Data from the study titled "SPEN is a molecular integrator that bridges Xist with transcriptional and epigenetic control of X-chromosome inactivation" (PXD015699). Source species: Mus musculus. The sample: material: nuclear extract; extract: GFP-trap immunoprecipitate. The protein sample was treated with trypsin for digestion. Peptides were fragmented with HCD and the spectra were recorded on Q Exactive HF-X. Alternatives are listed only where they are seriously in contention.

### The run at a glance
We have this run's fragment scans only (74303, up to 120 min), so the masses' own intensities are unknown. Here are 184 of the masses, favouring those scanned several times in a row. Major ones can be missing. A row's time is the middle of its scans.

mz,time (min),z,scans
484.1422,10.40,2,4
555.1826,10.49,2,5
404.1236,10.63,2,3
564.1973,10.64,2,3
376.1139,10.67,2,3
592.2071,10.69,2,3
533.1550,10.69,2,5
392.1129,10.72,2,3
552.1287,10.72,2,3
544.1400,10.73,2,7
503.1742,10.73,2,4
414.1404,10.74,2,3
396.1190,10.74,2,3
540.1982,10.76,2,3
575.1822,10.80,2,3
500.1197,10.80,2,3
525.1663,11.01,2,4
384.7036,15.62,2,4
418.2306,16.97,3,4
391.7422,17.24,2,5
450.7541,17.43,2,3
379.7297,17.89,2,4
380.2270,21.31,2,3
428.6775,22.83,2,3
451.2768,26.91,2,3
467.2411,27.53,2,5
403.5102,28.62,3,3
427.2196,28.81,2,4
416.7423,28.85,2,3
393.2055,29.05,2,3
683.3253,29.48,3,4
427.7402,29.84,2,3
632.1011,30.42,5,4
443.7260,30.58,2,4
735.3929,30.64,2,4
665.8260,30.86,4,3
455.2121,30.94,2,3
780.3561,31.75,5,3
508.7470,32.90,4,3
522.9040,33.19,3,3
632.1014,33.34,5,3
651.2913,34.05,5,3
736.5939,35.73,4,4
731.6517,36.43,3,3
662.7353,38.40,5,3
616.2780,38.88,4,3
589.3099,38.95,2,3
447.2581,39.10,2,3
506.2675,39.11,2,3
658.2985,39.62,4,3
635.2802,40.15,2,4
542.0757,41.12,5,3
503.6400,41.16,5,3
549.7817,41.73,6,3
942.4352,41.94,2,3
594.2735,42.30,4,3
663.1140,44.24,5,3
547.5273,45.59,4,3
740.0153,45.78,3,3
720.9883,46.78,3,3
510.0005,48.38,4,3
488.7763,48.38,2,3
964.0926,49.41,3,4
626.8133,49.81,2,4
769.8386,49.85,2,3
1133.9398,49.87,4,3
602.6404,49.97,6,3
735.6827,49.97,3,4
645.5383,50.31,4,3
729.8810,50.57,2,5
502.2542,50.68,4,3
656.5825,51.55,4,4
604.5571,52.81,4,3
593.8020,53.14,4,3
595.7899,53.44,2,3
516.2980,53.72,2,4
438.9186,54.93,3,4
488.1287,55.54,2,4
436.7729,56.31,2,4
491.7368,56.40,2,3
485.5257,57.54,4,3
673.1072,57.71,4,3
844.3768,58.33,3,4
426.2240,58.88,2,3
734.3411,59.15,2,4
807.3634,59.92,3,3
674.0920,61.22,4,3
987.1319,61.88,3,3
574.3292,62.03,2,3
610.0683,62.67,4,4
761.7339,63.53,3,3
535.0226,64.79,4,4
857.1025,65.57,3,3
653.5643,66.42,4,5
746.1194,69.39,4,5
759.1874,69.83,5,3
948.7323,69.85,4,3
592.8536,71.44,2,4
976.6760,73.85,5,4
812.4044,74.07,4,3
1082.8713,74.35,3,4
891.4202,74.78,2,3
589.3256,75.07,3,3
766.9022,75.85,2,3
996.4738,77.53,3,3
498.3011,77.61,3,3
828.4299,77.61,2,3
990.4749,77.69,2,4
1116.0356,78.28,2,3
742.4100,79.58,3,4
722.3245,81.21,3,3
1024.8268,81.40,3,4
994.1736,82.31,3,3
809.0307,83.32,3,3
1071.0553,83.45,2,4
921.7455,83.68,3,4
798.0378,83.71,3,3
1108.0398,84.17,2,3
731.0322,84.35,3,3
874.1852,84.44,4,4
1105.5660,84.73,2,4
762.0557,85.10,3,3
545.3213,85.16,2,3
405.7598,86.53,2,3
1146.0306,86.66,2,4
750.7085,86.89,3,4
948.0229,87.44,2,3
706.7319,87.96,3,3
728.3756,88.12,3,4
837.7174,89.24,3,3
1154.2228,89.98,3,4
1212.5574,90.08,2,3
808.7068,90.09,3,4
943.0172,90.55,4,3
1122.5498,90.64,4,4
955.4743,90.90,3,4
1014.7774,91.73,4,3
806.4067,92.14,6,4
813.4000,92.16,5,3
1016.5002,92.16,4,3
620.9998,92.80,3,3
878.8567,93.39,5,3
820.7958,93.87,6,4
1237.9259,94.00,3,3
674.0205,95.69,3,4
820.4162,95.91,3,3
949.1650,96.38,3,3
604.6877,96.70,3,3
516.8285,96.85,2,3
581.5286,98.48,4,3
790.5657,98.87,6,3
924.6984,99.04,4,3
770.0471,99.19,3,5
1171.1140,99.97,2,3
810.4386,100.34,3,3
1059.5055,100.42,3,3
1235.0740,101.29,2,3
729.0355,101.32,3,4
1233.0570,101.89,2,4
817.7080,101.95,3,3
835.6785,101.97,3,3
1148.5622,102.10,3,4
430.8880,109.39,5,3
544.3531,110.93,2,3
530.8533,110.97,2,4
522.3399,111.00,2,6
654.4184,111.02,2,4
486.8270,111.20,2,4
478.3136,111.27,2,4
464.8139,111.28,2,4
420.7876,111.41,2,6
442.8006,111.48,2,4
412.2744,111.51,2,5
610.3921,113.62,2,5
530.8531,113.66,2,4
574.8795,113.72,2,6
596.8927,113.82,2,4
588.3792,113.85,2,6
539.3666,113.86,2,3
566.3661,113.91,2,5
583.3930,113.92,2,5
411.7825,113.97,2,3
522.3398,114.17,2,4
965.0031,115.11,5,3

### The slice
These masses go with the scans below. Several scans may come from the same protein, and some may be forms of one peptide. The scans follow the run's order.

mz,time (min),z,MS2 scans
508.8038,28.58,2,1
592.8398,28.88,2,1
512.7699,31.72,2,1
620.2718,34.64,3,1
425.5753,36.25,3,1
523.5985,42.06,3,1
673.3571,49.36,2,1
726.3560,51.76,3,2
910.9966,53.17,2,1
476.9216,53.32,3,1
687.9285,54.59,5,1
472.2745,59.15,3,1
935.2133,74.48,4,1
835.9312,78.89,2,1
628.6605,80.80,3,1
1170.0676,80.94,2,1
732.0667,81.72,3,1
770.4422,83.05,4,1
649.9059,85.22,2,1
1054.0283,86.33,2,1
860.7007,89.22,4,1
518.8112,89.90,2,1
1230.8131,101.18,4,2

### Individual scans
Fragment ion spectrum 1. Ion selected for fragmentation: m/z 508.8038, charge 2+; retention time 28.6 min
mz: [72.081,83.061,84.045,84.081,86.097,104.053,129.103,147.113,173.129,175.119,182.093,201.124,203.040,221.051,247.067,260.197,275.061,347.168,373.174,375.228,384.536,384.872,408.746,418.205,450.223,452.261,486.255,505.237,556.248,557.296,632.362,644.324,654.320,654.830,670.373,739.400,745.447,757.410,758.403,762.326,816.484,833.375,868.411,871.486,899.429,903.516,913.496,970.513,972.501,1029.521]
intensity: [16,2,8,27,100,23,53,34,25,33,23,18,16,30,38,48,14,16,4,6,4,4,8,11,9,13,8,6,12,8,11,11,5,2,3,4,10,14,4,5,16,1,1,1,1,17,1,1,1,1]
Possible peptides:
  LSALEKDIK (confidence 0.99)
Source protein: Structural maintenance of chromosomes protein 6 (Smc6, Q924W5)
Annotated peaks:
147.113	y1
260.197	y2
375.228	y3
632.362	y5
745.447	y6
816.484	y7
408.746	y7++
903.516	y8
452.261	y8++
201.124	b2
757.410	b7
129.103	y1-H2O
739.400	b7-H2O
173.129	a2
373.174	int EKD
486.255	int LEKD
84.045	imm E-H2O
84.081	imm K-NH3
86.097	imm L/I

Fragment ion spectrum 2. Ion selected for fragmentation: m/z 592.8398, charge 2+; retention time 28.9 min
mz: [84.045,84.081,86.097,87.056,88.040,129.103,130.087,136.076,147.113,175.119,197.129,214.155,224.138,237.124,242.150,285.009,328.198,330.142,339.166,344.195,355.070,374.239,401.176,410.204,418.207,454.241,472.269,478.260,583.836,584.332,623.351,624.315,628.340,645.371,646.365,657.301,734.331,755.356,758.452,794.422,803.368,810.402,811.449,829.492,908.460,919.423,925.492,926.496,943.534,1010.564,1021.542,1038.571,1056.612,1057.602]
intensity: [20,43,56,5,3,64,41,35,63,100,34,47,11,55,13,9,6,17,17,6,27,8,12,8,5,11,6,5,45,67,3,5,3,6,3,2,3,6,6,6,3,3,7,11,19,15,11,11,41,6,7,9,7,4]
Possible peptides:
  QLNAIRDNIK (confidence 0.99)
Source protein: Structural maintenance of chromosomes protein 6 (Smc6, Q924W5)
Annotated peaks:
147.113	y1
374.239	y3
645.371	y5
758.452	y6
829.492	y7
943.534	y8
472.269	y8++
1056.612	y9
242.150	b2
811.449	b7
925.492	b8
1038.571	b9
129.103	y1-H2O
130.087	y1-NH3
628.340	y5-NH3
926.496	y8-NH3
224.138	b2-H2O
339.166	b3-NH3
410.204	b4-NH3
794.422	b7-NH3
908.460	b8-NH3
454.241	b8-H2O++
1021.542	b9-NH3
214.155	a2
328.198	a3
583.836	prec-H2O++
584.332	prec-NH3++
84.045	imm Q-NH3
84.081	imm K-NH3
86.097	imm L/I
87.056	imm N
88.040	imm D

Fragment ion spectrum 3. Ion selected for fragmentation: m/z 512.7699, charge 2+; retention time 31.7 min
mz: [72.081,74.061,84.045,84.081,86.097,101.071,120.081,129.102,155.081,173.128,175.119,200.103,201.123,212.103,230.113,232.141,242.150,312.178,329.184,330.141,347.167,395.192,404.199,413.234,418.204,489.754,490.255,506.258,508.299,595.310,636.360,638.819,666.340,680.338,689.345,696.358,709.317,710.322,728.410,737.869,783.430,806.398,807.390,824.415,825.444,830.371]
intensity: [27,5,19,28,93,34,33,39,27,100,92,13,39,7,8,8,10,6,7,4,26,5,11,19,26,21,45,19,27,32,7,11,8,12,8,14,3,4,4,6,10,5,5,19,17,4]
Possible peptides:
  SIQTPWHR (confidence 0.99)
Source protein: Fibrosin-like 1 (Fbrsl1, A0A571BFB2)
Annotated peaks:
175.119	y1
312.178	y2
595.310	y4
696.358	y5
824.415	y6
201.123	b2
329.184	b3
806.398	y6-H2O
807.390	y6-NH3
404.199	y6-NH3++
173.128	a2
212.103	int QT-H2O
230.113	int QT
242.150	int IQ
74.061	imm T
84.045	imm Q-NH3
86.097	imm L/I
101.071	imm Q

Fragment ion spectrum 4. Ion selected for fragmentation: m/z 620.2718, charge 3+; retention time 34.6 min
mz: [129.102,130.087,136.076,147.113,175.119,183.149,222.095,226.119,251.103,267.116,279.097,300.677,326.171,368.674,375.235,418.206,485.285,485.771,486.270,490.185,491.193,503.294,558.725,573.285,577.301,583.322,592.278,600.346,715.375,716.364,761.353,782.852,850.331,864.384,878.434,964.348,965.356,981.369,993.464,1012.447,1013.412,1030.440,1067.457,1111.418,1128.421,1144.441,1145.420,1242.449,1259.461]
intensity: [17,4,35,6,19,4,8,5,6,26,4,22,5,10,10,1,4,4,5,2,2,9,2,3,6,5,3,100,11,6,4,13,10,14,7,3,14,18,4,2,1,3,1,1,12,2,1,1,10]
Possible peptides:
  MYGRDNEDYDPQTVR (confidence 0.99)
Source protein: Ubiquitin carboxyl-terminal hydrolase 9X (Usp9x, P70398)
Annotated peaks:
175.119	y1
375.235	y3
503.294	y4
600.346	y5
300.677	y5++
715.375	y6
878.434	y7
993.464	y8
782.852	y13++
864.384	y14++
981.369	b8
491.193	b8++
1144.441	b9
1259.461	b10
485.285	y4-H2O
486.270	y4-NH3
583.322	y5-NH3
964.348	b8-NH3
267.116	a2
226.119	int PQ
251.103	int DY-CO
279.097	int DY
136.076	imm Y

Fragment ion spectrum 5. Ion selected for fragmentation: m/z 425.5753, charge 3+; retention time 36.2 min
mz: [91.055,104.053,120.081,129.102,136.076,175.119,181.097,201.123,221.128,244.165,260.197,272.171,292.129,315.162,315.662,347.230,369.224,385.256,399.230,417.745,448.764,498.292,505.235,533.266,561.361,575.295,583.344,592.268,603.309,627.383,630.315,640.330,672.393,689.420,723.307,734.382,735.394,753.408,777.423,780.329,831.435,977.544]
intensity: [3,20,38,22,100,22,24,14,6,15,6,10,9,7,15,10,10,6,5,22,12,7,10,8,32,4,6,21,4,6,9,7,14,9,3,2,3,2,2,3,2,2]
Possible peptides:
  ISPSLGHPLEPK (confidence 0.90)
Source protein: Mediator of RNA polymerase II transcription subunit 16 (Med16, Q6PGF3)
Annotated peaks:
244.165	y2
583.344	y5
777.423	y7
977.544	y9
201.123	b2
498.292	b5
129.102	y1-H2O

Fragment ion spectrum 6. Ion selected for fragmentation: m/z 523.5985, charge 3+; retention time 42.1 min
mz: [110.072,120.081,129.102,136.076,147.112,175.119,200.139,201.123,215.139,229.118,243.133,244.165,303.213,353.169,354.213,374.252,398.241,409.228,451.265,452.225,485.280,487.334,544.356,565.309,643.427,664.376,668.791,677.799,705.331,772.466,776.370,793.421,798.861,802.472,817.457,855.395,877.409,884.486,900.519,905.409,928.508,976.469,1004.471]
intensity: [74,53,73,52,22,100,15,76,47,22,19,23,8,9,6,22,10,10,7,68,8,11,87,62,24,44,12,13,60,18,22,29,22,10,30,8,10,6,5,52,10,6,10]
Possible peptides:
  TRAFNDAEVLYNR (confidence 0.99)
Source protein: Structural maintenance of chromosomes protein 6 (Smc6, Q924W5)
Annotated peaks:
175.119	y1
452.225	y3
565.309	y4
664.376	y5
793.421	y6
705.331	b6
353.169	b6++
776.370	b7
905.409	b8
1004.471	b9
201.123	int EV-CO
229.118	int EV
120.081	imm F
136.076	imm Y
Likely interfering peptide: LEEGHSSAVAAHYNELQEVGLAKR (5+, m/z 522.47): b2 243.133, y2 303.213, y3 374.252, y4 487.334, y5 544.356, y6 643.427, y7 772.466

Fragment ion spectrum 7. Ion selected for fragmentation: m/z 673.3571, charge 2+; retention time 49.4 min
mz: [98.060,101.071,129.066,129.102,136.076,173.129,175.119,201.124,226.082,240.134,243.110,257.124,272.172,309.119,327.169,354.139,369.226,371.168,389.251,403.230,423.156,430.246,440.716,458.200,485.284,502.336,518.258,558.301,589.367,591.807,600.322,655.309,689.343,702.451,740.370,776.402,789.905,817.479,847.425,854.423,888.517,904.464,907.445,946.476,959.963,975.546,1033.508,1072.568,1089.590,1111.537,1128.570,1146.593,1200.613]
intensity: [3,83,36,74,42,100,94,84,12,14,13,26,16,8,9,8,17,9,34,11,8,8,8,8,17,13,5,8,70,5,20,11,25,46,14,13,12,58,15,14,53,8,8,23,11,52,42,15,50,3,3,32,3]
Possible peptides:
  AGQNSADISITLR (confidence 0.99)
Source protein: Structural maintenance of chromosomes protein 6 (Smc6, Q924W5)
Annotated peaks:
175.119	y1
389.251	y3
502.336	y4
589.367	y5
702.451	y6
817.479	y7
888.517	y8
975.546	y9
1089.590	y10
129.066	b2
257.124	b3
371.168	b4
458.200	b5
1072.568	y10-NH3
1200.613	y11-NH3
600.322	y11-H2O++
354.139	b4-NH3
101.071	a2
173.129	int IS-CO
201.124	int IS
243.110	int QN

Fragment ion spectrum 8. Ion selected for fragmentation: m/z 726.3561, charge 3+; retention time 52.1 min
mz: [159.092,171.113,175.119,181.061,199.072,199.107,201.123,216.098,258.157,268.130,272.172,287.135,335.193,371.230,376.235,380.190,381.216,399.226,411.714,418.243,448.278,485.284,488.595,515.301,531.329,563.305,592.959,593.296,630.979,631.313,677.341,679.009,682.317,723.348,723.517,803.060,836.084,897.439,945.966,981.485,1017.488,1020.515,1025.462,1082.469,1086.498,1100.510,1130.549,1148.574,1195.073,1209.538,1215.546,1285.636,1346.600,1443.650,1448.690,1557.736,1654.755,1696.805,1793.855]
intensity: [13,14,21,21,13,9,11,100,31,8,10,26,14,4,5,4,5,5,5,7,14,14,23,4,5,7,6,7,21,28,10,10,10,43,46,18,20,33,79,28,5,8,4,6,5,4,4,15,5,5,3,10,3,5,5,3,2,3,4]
Possible peptides:
  SQAPPTFYHGASQELDLSTK (confidence 0.99)
Source protein: Zinc finger protein 652 (Znf652, Q5DU09)
Annotated peaks:
335.193	y3
448.278	y4
563.305	y5
1020.515	y9
1148.574	y11
1285.636	y12
1448.690	y13
1696.805	y15
1793.855	y16
897.439	y16++
945.966	y17++
630.979	y17+++
981.485	y18++
216.098	b2
287.135	b3
1086.498	b10
159.092	y3-H2O++
199.072	b2-NH3
171.113	int PT-CO
199.107	int PT
201.123	int LS
631.313	y17+++ M+1

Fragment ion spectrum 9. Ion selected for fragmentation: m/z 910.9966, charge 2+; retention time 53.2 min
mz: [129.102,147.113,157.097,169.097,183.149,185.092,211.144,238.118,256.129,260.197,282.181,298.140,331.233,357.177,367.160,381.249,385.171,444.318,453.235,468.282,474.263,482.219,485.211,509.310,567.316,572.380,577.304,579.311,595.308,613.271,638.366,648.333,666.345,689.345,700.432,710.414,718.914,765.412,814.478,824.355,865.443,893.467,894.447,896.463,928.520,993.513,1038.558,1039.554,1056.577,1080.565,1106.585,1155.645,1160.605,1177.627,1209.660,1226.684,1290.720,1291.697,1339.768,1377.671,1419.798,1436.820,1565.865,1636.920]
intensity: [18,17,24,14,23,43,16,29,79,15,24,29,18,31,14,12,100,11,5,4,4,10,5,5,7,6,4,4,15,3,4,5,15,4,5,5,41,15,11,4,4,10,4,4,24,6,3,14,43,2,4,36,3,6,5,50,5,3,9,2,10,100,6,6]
Possible peptides:
  SPAEPIAVQNNQQLALK (confidence 0.99)
Source protein: Integrator complex subunit 7 (Ints7, Q7TQK1)
Annotated peaks:
147.113	y1
260.197	y2
331.233	y3
444.318	y4
572.380	y5
700.432	y6
814.478	y7
928.520	y8
1056.577	y9
1155.645	y10
1226.684	y11
1339.768	y12
1436.820	y13
718.914	y13++
1565.865	y14
185.092	b2
256.129	b3
385.171	b4
482.219	b5
595.308	b6
666.345	b7
765.412	b8
893.467	b9
1377.671	b13
129.102	y1-H2O
1039.554	y9-NH3
1209.660	y11-NH3
1419.798	y13-NH3
238.118	b3-H2O
367.160	b4-H2O
648.333	b7-H2O
157.097	a2
357.177	a4
567.316	a6
169.097	int PA
183.149	int PI-CO
211.144	int PI
282.181	int PIA
298.140	int PAE
381.249	int PIAV
485.211	int QNNQ
509.310	int PIAVQ
579.311	int PAEPIA

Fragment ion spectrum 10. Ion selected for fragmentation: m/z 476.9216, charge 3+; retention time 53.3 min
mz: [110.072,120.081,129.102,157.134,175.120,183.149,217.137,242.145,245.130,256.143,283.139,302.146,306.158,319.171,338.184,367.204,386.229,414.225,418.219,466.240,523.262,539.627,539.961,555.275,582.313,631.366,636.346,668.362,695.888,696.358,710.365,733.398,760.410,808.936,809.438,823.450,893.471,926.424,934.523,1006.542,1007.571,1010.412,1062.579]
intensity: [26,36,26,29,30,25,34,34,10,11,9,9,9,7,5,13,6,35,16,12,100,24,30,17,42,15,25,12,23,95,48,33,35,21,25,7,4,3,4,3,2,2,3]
Possible peptides:
  RAWPANPLGFGSR (confidence 0.99)
Source protein: Zinc finger and SCAN domain-containing protein 10 (Zscan10, Q3URR7)
Annotated peaks:
175.120	y1
319.171	y3
466.240	y4
523.262	y5
636.346	y6
733.398	y7
367.204	y7++
414.225	b3
256.143	b4++
582.313	b5
696.358	b6
302.146	y3-NH3
386.229	a3
668.362	a6
283.139	int PAN
120.081	imm F

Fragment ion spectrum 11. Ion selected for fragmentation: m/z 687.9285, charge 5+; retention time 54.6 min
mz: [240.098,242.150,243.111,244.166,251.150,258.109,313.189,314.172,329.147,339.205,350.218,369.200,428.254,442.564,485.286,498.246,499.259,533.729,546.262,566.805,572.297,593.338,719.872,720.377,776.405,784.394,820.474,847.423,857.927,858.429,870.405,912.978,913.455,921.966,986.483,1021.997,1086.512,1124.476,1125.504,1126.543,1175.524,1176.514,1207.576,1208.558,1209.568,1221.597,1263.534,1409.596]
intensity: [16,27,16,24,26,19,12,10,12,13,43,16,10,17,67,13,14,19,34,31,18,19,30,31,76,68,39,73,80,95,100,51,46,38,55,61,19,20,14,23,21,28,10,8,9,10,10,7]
Possible peptides:
  ALQDQEHTVNQEAEQFEQAIEKDKQEHGR (confidence 0.90)
Source protein: Structural maintenance of chromosomes protein 6 (Smc6, Q924W5)
Annotated peaks:
369.200	y3
498.246	y4
499.259	y8++
1126.543	y9
719.872	y12++
784.394	y13++
857.927	y14++
572.297	y14+++
921.966	y15++
986.483	y16++
1021.997	y17++
1086.512	y18++
1207.576	y20++
313.189	b3
913.455	y15-NH3++
314.172	int AIE
329.147	int QEA
720.377	y12++ M+1
858.429	y14++ M+1

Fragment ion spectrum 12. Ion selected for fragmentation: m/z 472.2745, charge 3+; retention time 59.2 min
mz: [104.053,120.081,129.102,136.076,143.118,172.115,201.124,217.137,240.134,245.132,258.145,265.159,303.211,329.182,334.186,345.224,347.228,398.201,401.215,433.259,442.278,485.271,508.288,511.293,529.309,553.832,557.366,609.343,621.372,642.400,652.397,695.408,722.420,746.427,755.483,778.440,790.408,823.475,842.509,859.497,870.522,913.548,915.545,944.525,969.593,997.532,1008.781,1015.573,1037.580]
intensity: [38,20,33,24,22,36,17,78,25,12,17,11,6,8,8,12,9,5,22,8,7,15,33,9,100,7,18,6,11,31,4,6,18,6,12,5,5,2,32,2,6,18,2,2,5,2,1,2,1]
Possible peptides:
  MLGSLASIIPERK (confidence 0.99)
Source protein: Integrator complex subunit 7 (Ints7, Q7TQK1)
Annotated peaks:
303.211	y2
529.309	y4
265.159	y4++
642.400	y5
755.483	y6
842.509	y7
913.548	y8
245.132	b2
129.102	y1-H2O
217.137	a2
201.124	int SL
240.134	int LGS-H2O
258.145	int LGS
329.182	int GSLA
104.053	imm M

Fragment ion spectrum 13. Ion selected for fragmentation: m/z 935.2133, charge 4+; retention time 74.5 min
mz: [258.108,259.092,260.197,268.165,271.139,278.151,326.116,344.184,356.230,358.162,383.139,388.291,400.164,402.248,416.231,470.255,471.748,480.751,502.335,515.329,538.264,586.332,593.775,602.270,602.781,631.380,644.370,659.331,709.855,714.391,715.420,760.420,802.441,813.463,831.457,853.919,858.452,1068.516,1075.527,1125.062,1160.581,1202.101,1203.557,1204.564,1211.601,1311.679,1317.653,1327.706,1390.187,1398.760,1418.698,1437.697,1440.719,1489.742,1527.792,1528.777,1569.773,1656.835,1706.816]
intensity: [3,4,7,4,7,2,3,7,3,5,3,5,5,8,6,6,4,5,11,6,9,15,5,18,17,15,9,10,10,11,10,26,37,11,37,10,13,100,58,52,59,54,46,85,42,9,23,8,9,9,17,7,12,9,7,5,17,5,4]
Possible peptides:
  NISEIRELENIEEHQSVDIATLEDEAEENKIK (confidence 0.99)
Source protein: Structural maintenance of chromosomes protein 6 (Smc6, Q924W5)
Annotated peaks:
260.197	y2
388.291	y3
502.335	y4
631.380	y5
760.420	y6
831.457	y7
416.231	y7++
480.751	y8++
1075.527	y9
538.264	y9++
1204.564	y10
602.781	y10++
1317.653	y11
659.331	y11++
1418.698	y12
709.855	y12++
1489.742	y13
1311.679	b11
1440.719	b12
1569.773	b13
1706.816	b14
853.919	b14++
1068.516	b18++
1125.062	b19++
1160.581	b20++
471.748	y8-H2O++
593.775	y10-H2O++
1202.101	b21-H2O++
259.092	int EE
344.184	int TLE
356.230	int NKI
358.162	int LED

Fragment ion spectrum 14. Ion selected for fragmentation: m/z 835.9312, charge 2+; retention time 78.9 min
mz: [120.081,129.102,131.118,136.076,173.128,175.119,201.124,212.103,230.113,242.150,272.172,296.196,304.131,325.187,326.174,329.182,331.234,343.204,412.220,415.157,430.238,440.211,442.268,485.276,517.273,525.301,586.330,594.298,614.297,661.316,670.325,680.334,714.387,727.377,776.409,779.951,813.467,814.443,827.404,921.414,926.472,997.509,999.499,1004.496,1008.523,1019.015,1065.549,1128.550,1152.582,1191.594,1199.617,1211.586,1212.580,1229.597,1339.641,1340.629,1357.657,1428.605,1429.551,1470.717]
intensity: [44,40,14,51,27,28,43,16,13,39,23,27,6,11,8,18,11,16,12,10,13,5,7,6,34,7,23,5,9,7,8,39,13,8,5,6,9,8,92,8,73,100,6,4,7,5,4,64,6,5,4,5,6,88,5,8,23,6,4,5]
Possible peptides:
  LSLQTMAVFYSSAPR (confidence 0.99)
Source protein: Mediator of RNA polymerase II transcription subunit 16 (Med16, Q6PGF3)
Annotated peaks:
175.119	y1
272.172	y2
343.204	y3
430.238	y4
517.273	y5
680.334	y6
827.404	y7
926.472	y8
997.509	y9
1128.550	y10
1229.597	y11
1357.657	y12
201.124	b2
442.268	b4
1211.586	y11-H2O
1212.580	y11-NH3
1339.641	y12-H2O
1340.629	y12-NH3
670.325	y12-H2O++
296.196	b3-H2O
525.301	b5-H2O
727.377	b7-H2O
173.128	a2
212.103	int QT-H2O
230.113	int QT
242.150	int LQ
304.131	int TMA
329.182	int SLQ
120.081	imm F
136.076	imm Y

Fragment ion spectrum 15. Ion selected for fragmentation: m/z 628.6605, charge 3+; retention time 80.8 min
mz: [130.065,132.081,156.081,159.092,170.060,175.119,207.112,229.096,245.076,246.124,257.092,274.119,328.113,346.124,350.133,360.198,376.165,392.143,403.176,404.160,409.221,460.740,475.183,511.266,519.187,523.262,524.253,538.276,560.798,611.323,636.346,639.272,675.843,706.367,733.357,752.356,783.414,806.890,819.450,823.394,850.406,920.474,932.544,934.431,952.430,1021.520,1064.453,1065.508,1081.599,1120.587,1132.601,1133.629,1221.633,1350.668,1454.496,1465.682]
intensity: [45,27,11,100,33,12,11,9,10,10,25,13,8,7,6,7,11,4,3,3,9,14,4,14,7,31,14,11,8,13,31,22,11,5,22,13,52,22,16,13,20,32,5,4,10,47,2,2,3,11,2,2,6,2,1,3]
Possible peptides:
  FGPHVPALLEAIDDAYR (confidence 0.99)
Source protein: Structural maintenance of chromosomes protein 6 (Smc6, Q924W5)
Annotated peaks:
175.119	y1
409.221	y3
524.253	y4
639.272	y5
752.356	y6
823.394	y7
952.430	y8
1065.508	y9
538.276	b5
706.367	b7
819.450	b8
932.544	b9
1132.601	b11
934.431	y8-H2O
350.133	int DAY
Likely interfering peptide: WSFDETVTHFIYQGR (3+, m/z 629.30): b2 274.119, y3 360.198, y4 523.262, y5 636.346, y6 783.414, y7 920.474, y8 1021.520, y9 1120.587, y10 1221.633

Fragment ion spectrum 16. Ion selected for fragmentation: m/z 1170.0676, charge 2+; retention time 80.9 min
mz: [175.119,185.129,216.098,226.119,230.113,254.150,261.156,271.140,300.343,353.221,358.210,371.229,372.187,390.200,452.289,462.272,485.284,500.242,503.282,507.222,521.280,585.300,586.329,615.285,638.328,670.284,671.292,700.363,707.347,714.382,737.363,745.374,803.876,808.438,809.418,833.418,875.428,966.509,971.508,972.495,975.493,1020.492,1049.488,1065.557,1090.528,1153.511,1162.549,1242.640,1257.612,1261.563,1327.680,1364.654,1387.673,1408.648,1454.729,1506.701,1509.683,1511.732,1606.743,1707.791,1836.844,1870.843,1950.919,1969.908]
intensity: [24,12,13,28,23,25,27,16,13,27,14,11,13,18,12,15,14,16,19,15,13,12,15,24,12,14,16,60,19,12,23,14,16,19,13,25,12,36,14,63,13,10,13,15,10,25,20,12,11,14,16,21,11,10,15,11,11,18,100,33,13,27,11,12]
Possible peptides:
  FLSRDVDSEISDLETEIENK (confidence 0.90)
Source protein: Structural maintenance of chromosomes protein 6 (Smc6, Q924W5)
Annotated peaks:
390.200	y3
503.282	y4
975.493	y8
1090.528	y9
1506.701	y13
261.156	b2
833.418	b7
1049.488	b9
1364.654	b12
1606.743	b14
803.876	b14++
1707.791	b15
1836.844	b16
372.187	y3-H2O

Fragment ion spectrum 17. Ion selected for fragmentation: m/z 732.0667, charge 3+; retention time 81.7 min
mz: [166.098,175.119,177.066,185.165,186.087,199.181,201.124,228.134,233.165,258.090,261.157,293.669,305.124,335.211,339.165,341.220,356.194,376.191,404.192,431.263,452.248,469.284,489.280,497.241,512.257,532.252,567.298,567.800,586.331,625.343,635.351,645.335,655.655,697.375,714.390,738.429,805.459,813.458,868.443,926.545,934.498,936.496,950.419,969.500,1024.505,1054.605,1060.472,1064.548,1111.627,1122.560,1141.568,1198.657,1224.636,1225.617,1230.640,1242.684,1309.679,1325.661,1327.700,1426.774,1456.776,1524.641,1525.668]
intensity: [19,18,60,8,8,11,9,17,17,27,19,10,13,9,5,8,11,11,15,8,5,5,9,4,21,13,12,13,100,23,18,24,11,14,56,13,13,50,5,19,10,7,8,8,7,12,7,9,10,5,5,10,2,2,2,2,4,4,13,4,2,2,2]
Possible peptides:
  FLDLSLHDTVTTLILGGHNK (confidence 0.90)
Source protein: Vacuolar protein sorting-associated protein 16 homolog (Vps16, Q920Q4)
Annotated peaks:
512.257	y5
625.343	y6
738.429	y7
261.157	b2
376.191	b3
489.280	b4
1141.568	b10
1456.776	b13
1024.505	b9-H2O
1224.636	b11-H2O
1325.661	b12-H2O
233.165	a2

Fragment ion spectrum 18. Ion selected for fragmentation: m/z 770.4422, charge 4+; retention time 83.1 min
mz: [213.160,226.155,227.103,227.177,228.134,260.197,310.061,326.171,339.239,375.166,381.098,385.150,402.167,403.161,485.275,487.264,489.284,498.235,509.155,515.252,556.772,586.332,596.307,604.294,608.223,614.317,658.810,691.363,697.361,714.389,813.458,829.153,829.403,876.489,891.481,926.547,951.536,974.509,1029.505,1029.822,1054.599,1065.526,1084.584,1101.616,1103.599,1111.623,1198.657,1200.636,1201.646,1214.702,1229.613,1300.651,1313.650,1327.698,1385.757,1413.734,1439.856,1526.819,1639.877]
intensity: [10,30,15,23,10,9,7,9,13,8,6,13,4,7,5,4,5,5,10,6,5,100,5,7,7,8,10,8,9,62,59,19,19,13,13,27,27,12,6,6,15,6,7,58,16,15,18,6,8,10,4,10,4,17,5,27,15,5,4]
Possible peptides:
  ILSATNDLDRVSAVALPKLPISLTNTDLK (confidence 0.90)
Source protein: Mediator of RNA polymerase II transcription subunit 16 (Med16, Q6PGF3)
Annotated peaks:
260.197	y2
691.363	y6
891.481	y8
1101.616	y10
1214.702	y11
1439.856	y13
951.536	y27+++
227.177	b2
1198.657	b11
1526.819	b15
1084.584	y10-NH3
697.361	b7-H2O
339.239	int LPK

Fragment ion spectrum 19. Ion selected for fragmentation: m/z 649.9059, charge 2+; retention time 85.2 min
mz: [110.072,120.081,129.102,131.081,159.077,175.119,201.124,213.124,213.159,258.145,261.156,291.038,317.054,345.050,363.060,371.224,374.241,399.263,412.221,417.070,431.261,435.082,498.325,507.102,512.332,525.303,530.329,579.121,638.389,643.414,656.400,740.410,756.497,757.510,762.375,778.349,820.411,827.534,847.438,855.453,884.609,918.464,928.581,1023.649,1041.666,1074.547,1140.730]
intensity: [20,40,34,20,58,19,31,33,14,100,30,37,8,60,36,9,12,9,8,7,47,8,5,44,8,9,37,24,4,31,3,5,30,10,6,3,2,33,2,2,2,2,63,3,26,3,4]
Possible peptides:
  SAVLTALIVGLGGK (confidence 0.99)
Source protein: Structural maintenance of chromosomes protein 6 (Smc6, Q924W5)
Annotated peaks:
261.156	y3
374.241	y4
431.261	y5
530.329	y6
643.414	y7
756.497	y8
827.534	y9
928.581	y10
1041.666	y11
1140.730	y12
159.077	b2
258.145	b3
656.400	b7
129.102	y1-H2O
1023.649	y11-H2O
512.332	y11-H2O++
525.303	b6-H2O
638.389	b7-H2O
131.081	a2
213.159	int VL
399.263	int LTAL

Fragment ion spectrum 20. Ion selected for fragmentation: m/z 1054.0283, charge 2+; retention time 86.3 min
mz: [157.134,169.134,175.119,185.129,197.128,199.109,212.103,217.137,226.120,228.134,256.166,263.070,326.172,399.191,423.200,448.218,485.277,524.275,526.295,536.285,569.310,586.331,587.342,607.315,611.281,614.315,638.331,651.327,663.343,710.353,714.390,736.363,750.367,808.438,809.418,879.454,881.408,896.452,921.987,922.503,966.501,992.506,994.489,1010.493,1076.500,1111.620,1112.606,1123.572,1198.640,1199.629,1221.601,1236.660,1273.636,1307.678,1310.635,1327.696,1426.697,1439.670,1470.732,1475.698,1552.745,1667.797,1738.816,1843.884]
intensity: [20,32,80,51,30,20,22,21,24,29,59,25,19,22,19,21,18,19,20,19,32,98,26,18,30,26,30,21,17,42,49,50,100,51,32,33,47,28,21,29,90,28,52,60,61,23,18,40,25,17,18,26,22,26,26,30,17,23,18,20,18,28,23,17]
Possible peptides:
  LAALADLEDWEELEKFSK (confidence 0.90)
Source protein: Vacuolar protein sorting-associated protein 16 homolog (Vps16, Q920Q4)
Annotated peaks:
1310.635	y10
1439.670	y11
1552.745	y12
1667.797	y13
1738.816	y14
185.129	b2
256.166	b3
992.506	y8-NH3
157.134	a2

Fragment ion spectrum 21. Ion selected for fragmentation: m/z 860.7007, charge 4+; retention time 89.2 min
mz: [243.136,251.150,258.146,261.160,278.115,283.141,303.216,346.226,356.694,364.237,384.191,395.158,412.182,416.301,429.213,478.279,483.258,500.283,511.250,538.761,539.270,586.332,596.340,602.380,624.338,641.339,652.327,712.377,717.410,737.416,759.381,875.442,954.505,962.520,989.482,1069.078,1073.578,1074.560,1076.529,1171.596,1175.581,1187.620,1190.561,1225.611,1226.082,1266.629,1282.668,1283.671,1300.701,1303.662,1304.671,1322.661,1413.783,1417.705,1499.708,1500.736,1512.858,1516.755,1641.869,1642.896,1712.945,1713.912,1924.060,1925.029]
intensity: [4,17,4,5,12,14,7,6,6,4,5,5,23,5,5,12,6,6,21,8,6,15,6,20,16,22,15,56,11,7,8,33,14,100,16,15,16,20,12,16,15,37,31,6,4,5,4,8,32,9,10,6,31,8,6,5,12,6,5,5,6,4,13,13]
Possible peptides:
  HLLNYAYNSNINVPNAEVLLNNEIDWLKR (confidence 0.99)
Source protein: Ubiquitin carboxyl-terminal hydrolase 9X (Usp9x, P70398)
Annotated peaks:
303.216	y2
416.301	y3
602.380	y4
717.410	y5
1073.578	y8
1187.620	y9
1300.701	y10
1413.783	y11
1512.858	y12
1641.869	y13
1712.945	y14
1924.060	y16
962.520	y16++
1069.078	y18++
251.150	b2
364.237	b3
478.279	b4
641.339	b5
712.377	b6
356.694	b6++
875.442	b7
989.482	b8
1076.529	b9
538.761	b9++
1190.561	b10
1303.662	b11
652.327	b11++
1417.705	b12
1516.755	b13
1282.668	y10-H2O
1283.671	y10-NH3
346.226	b3-H2O
429.213	b7-H2O++
1499.708	b13-NH3
1175.581	b21-NH3++
243.136	int EI
278.115	int NY
283.141	int PNA
412.182	int PNAE
511.250	int PNAEV
624.338	int PNAEVL
1304.671	b11 M+1

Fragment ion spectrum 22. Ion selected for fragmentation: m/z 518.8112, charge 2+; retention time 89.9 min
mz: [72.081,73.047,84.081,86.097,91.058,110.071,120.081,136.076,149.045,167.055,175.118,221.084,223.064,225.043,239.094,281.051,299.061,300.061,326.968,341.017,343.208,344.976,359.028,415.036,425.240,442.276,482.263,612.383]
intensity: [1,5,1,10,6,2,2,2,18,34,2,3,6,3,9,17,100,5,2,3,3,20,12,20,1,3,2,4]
Possible peptides:
  (-17.03)-QSLLGLVPAR (confidence 0.90)
Source protein: Fibrosin-like 1 (Fbrsl1, A0A571BFB2)
Annotated peaks:
175.118	y1
343.208	y3
442.276	y4
612.383	y6
425.240	b4
482.263	b5
72.081	imm V
86.097	imm L/I

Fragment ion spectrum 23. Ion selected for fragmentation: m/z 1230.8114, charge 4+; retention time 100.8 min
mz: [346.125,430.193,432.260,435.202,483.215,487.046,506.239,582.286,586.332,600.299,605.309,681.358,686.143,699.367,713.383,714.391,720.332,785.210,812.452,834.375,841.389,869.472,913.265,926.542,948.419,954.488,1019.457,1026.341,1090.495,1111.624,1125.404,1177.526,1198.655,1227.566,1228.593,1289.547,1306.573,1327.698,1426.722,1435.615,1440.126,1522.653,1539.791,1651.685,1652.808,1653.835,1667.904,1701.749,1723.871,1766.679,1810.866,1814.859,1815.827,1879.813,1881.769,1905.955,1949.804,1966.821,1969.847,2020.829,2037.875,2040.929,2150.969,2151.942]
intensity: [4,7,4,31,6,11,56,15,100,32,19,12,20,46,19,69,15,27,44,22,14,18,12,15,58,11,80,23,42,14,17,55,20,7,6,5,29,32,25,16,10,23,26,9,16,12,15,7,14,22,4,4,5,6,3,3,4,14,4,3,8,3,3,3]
Possible peptides:
  (+42.01)-MASNWRASASWYSHPVYARYWQHYHHAMLWMQGHQNAYR (confidence 0.30)
Source protein: Gem-associated protein 8 (Gemin8, Q8BHE1), if the peptide is right
Annotated peaks:
1090.495	y17++
430.193	b7++
1815.827	b29++
506.239	y4-NH3
841.389	b7-H2O
1435.615	b12-H2O
1522.653	b13-H2O

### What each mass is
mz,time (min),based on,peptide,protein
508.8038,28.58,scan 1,LSALEKDIK,Smc6
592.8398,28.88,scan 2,QLNAIRDNIK,Smc6
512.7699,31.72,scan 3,SIQTPWHR,Fbrsl1
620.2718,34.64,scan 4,MYGRDNEDYDPQTVR,Usp9x
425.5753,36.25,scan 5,ISPSLGHPLEPK,Med16
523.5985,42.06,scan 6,TRAFNDAEVLYNR,Smc6
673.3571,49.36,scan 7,AGQNSADISITLR,Smc6
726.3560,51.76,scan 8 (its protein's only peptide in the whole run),SQAPPTFYHGASQELDLSTK,Znf652 (rests on one peptide)
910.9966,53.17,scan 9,SPAEPIAVQNNQQLALK,Ints7
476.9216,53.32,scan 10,RAWPANPLGFGSR,Zscan10
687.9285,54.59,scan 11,ALQDQEHTVNQEAEQFEQAIEKDKQEHGR,Smc6
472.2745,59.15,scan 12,MLGSLASIIPERK,Ints7
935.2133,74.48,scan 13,NISEIRELENIEEHQSVDIATLEDEAEENKIK,Smc6
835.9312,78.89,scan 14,LSLQTMAVFYSSAPR,Med16
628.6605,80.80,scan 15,FGPHVPALLEAIDDAYR,Smc6
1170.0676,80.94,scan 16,FLSRDVDSEISDLETEIENK,Smc6
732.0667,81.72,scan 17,FLDLSLHDTVTTLILGGHNK,Vps16
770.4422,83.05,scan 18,ILSATNDLDRVSAVALPKLPISLTNTDLK,Med16
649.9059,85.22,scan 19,SAVLTALIVGLGGK,Smc6
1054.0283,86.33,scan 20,LAALADLEDWEELEKFSK,Vps16
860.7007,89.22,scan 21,HLLNYAYNSNINVPNAEVLLNNEIDWLKR,Usp9x
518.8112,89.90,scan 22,(-17.03)-QSLLGLVPAR,Fbrsl1
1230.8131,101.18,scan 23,(+42.01)-MASNWRASASWYSHPVYARYWQHYHHAMLWMQGHQNAYR (only a guess),"Gemin8, if the peptide is right"

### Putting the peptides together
- Scans 1, 2, 6, 7, 11, 13, 15, 16 and 19: 9 peptides of Structural maintenance of chromosomes protein 6 (Smc6, Q924W5). These scans cover residues 89-102, 118-130, 295-304, 363-375, 425-453, 486-502, 665-684, 695-703 and 726-757 of its 1097 residues.
- Scans 3 and 22: 2 peptides of Fibrosin-like 1 (Fbrsl1, A0A571BFB2). These scans cover residues 186-193 and 406-415 of its 452 residues.
- Scans 4 and 21: 2 peptides of Ubiquitin carboxyl-terminal hydrolase 9X (Usp9x, P70398). These scans cover residues 629-643 and 1381-1409 of its 2559 residues.
- Scans 5, 14 and 18: 3 peptides of Mediator of RNA polymerase II transcription subunit 16 (Med16, Q6PGF3). These scans cover residues 329-357, 385-399 and 444-455 of its 828 residues.
- Scans 9 and 12: 2 peptides of Integrator complex subunit 7 (Ints7, Q7TQK1). These scans cover residues 125-137 and 814-830 of its 966 residues.
- Scans 17 and 20: 2 peptides of Vacuolar protein sorting-associated protein 16 homolog (Vps16, Q920Q4). These scans cover residues 691-710 and 731-748 of its 839 residues.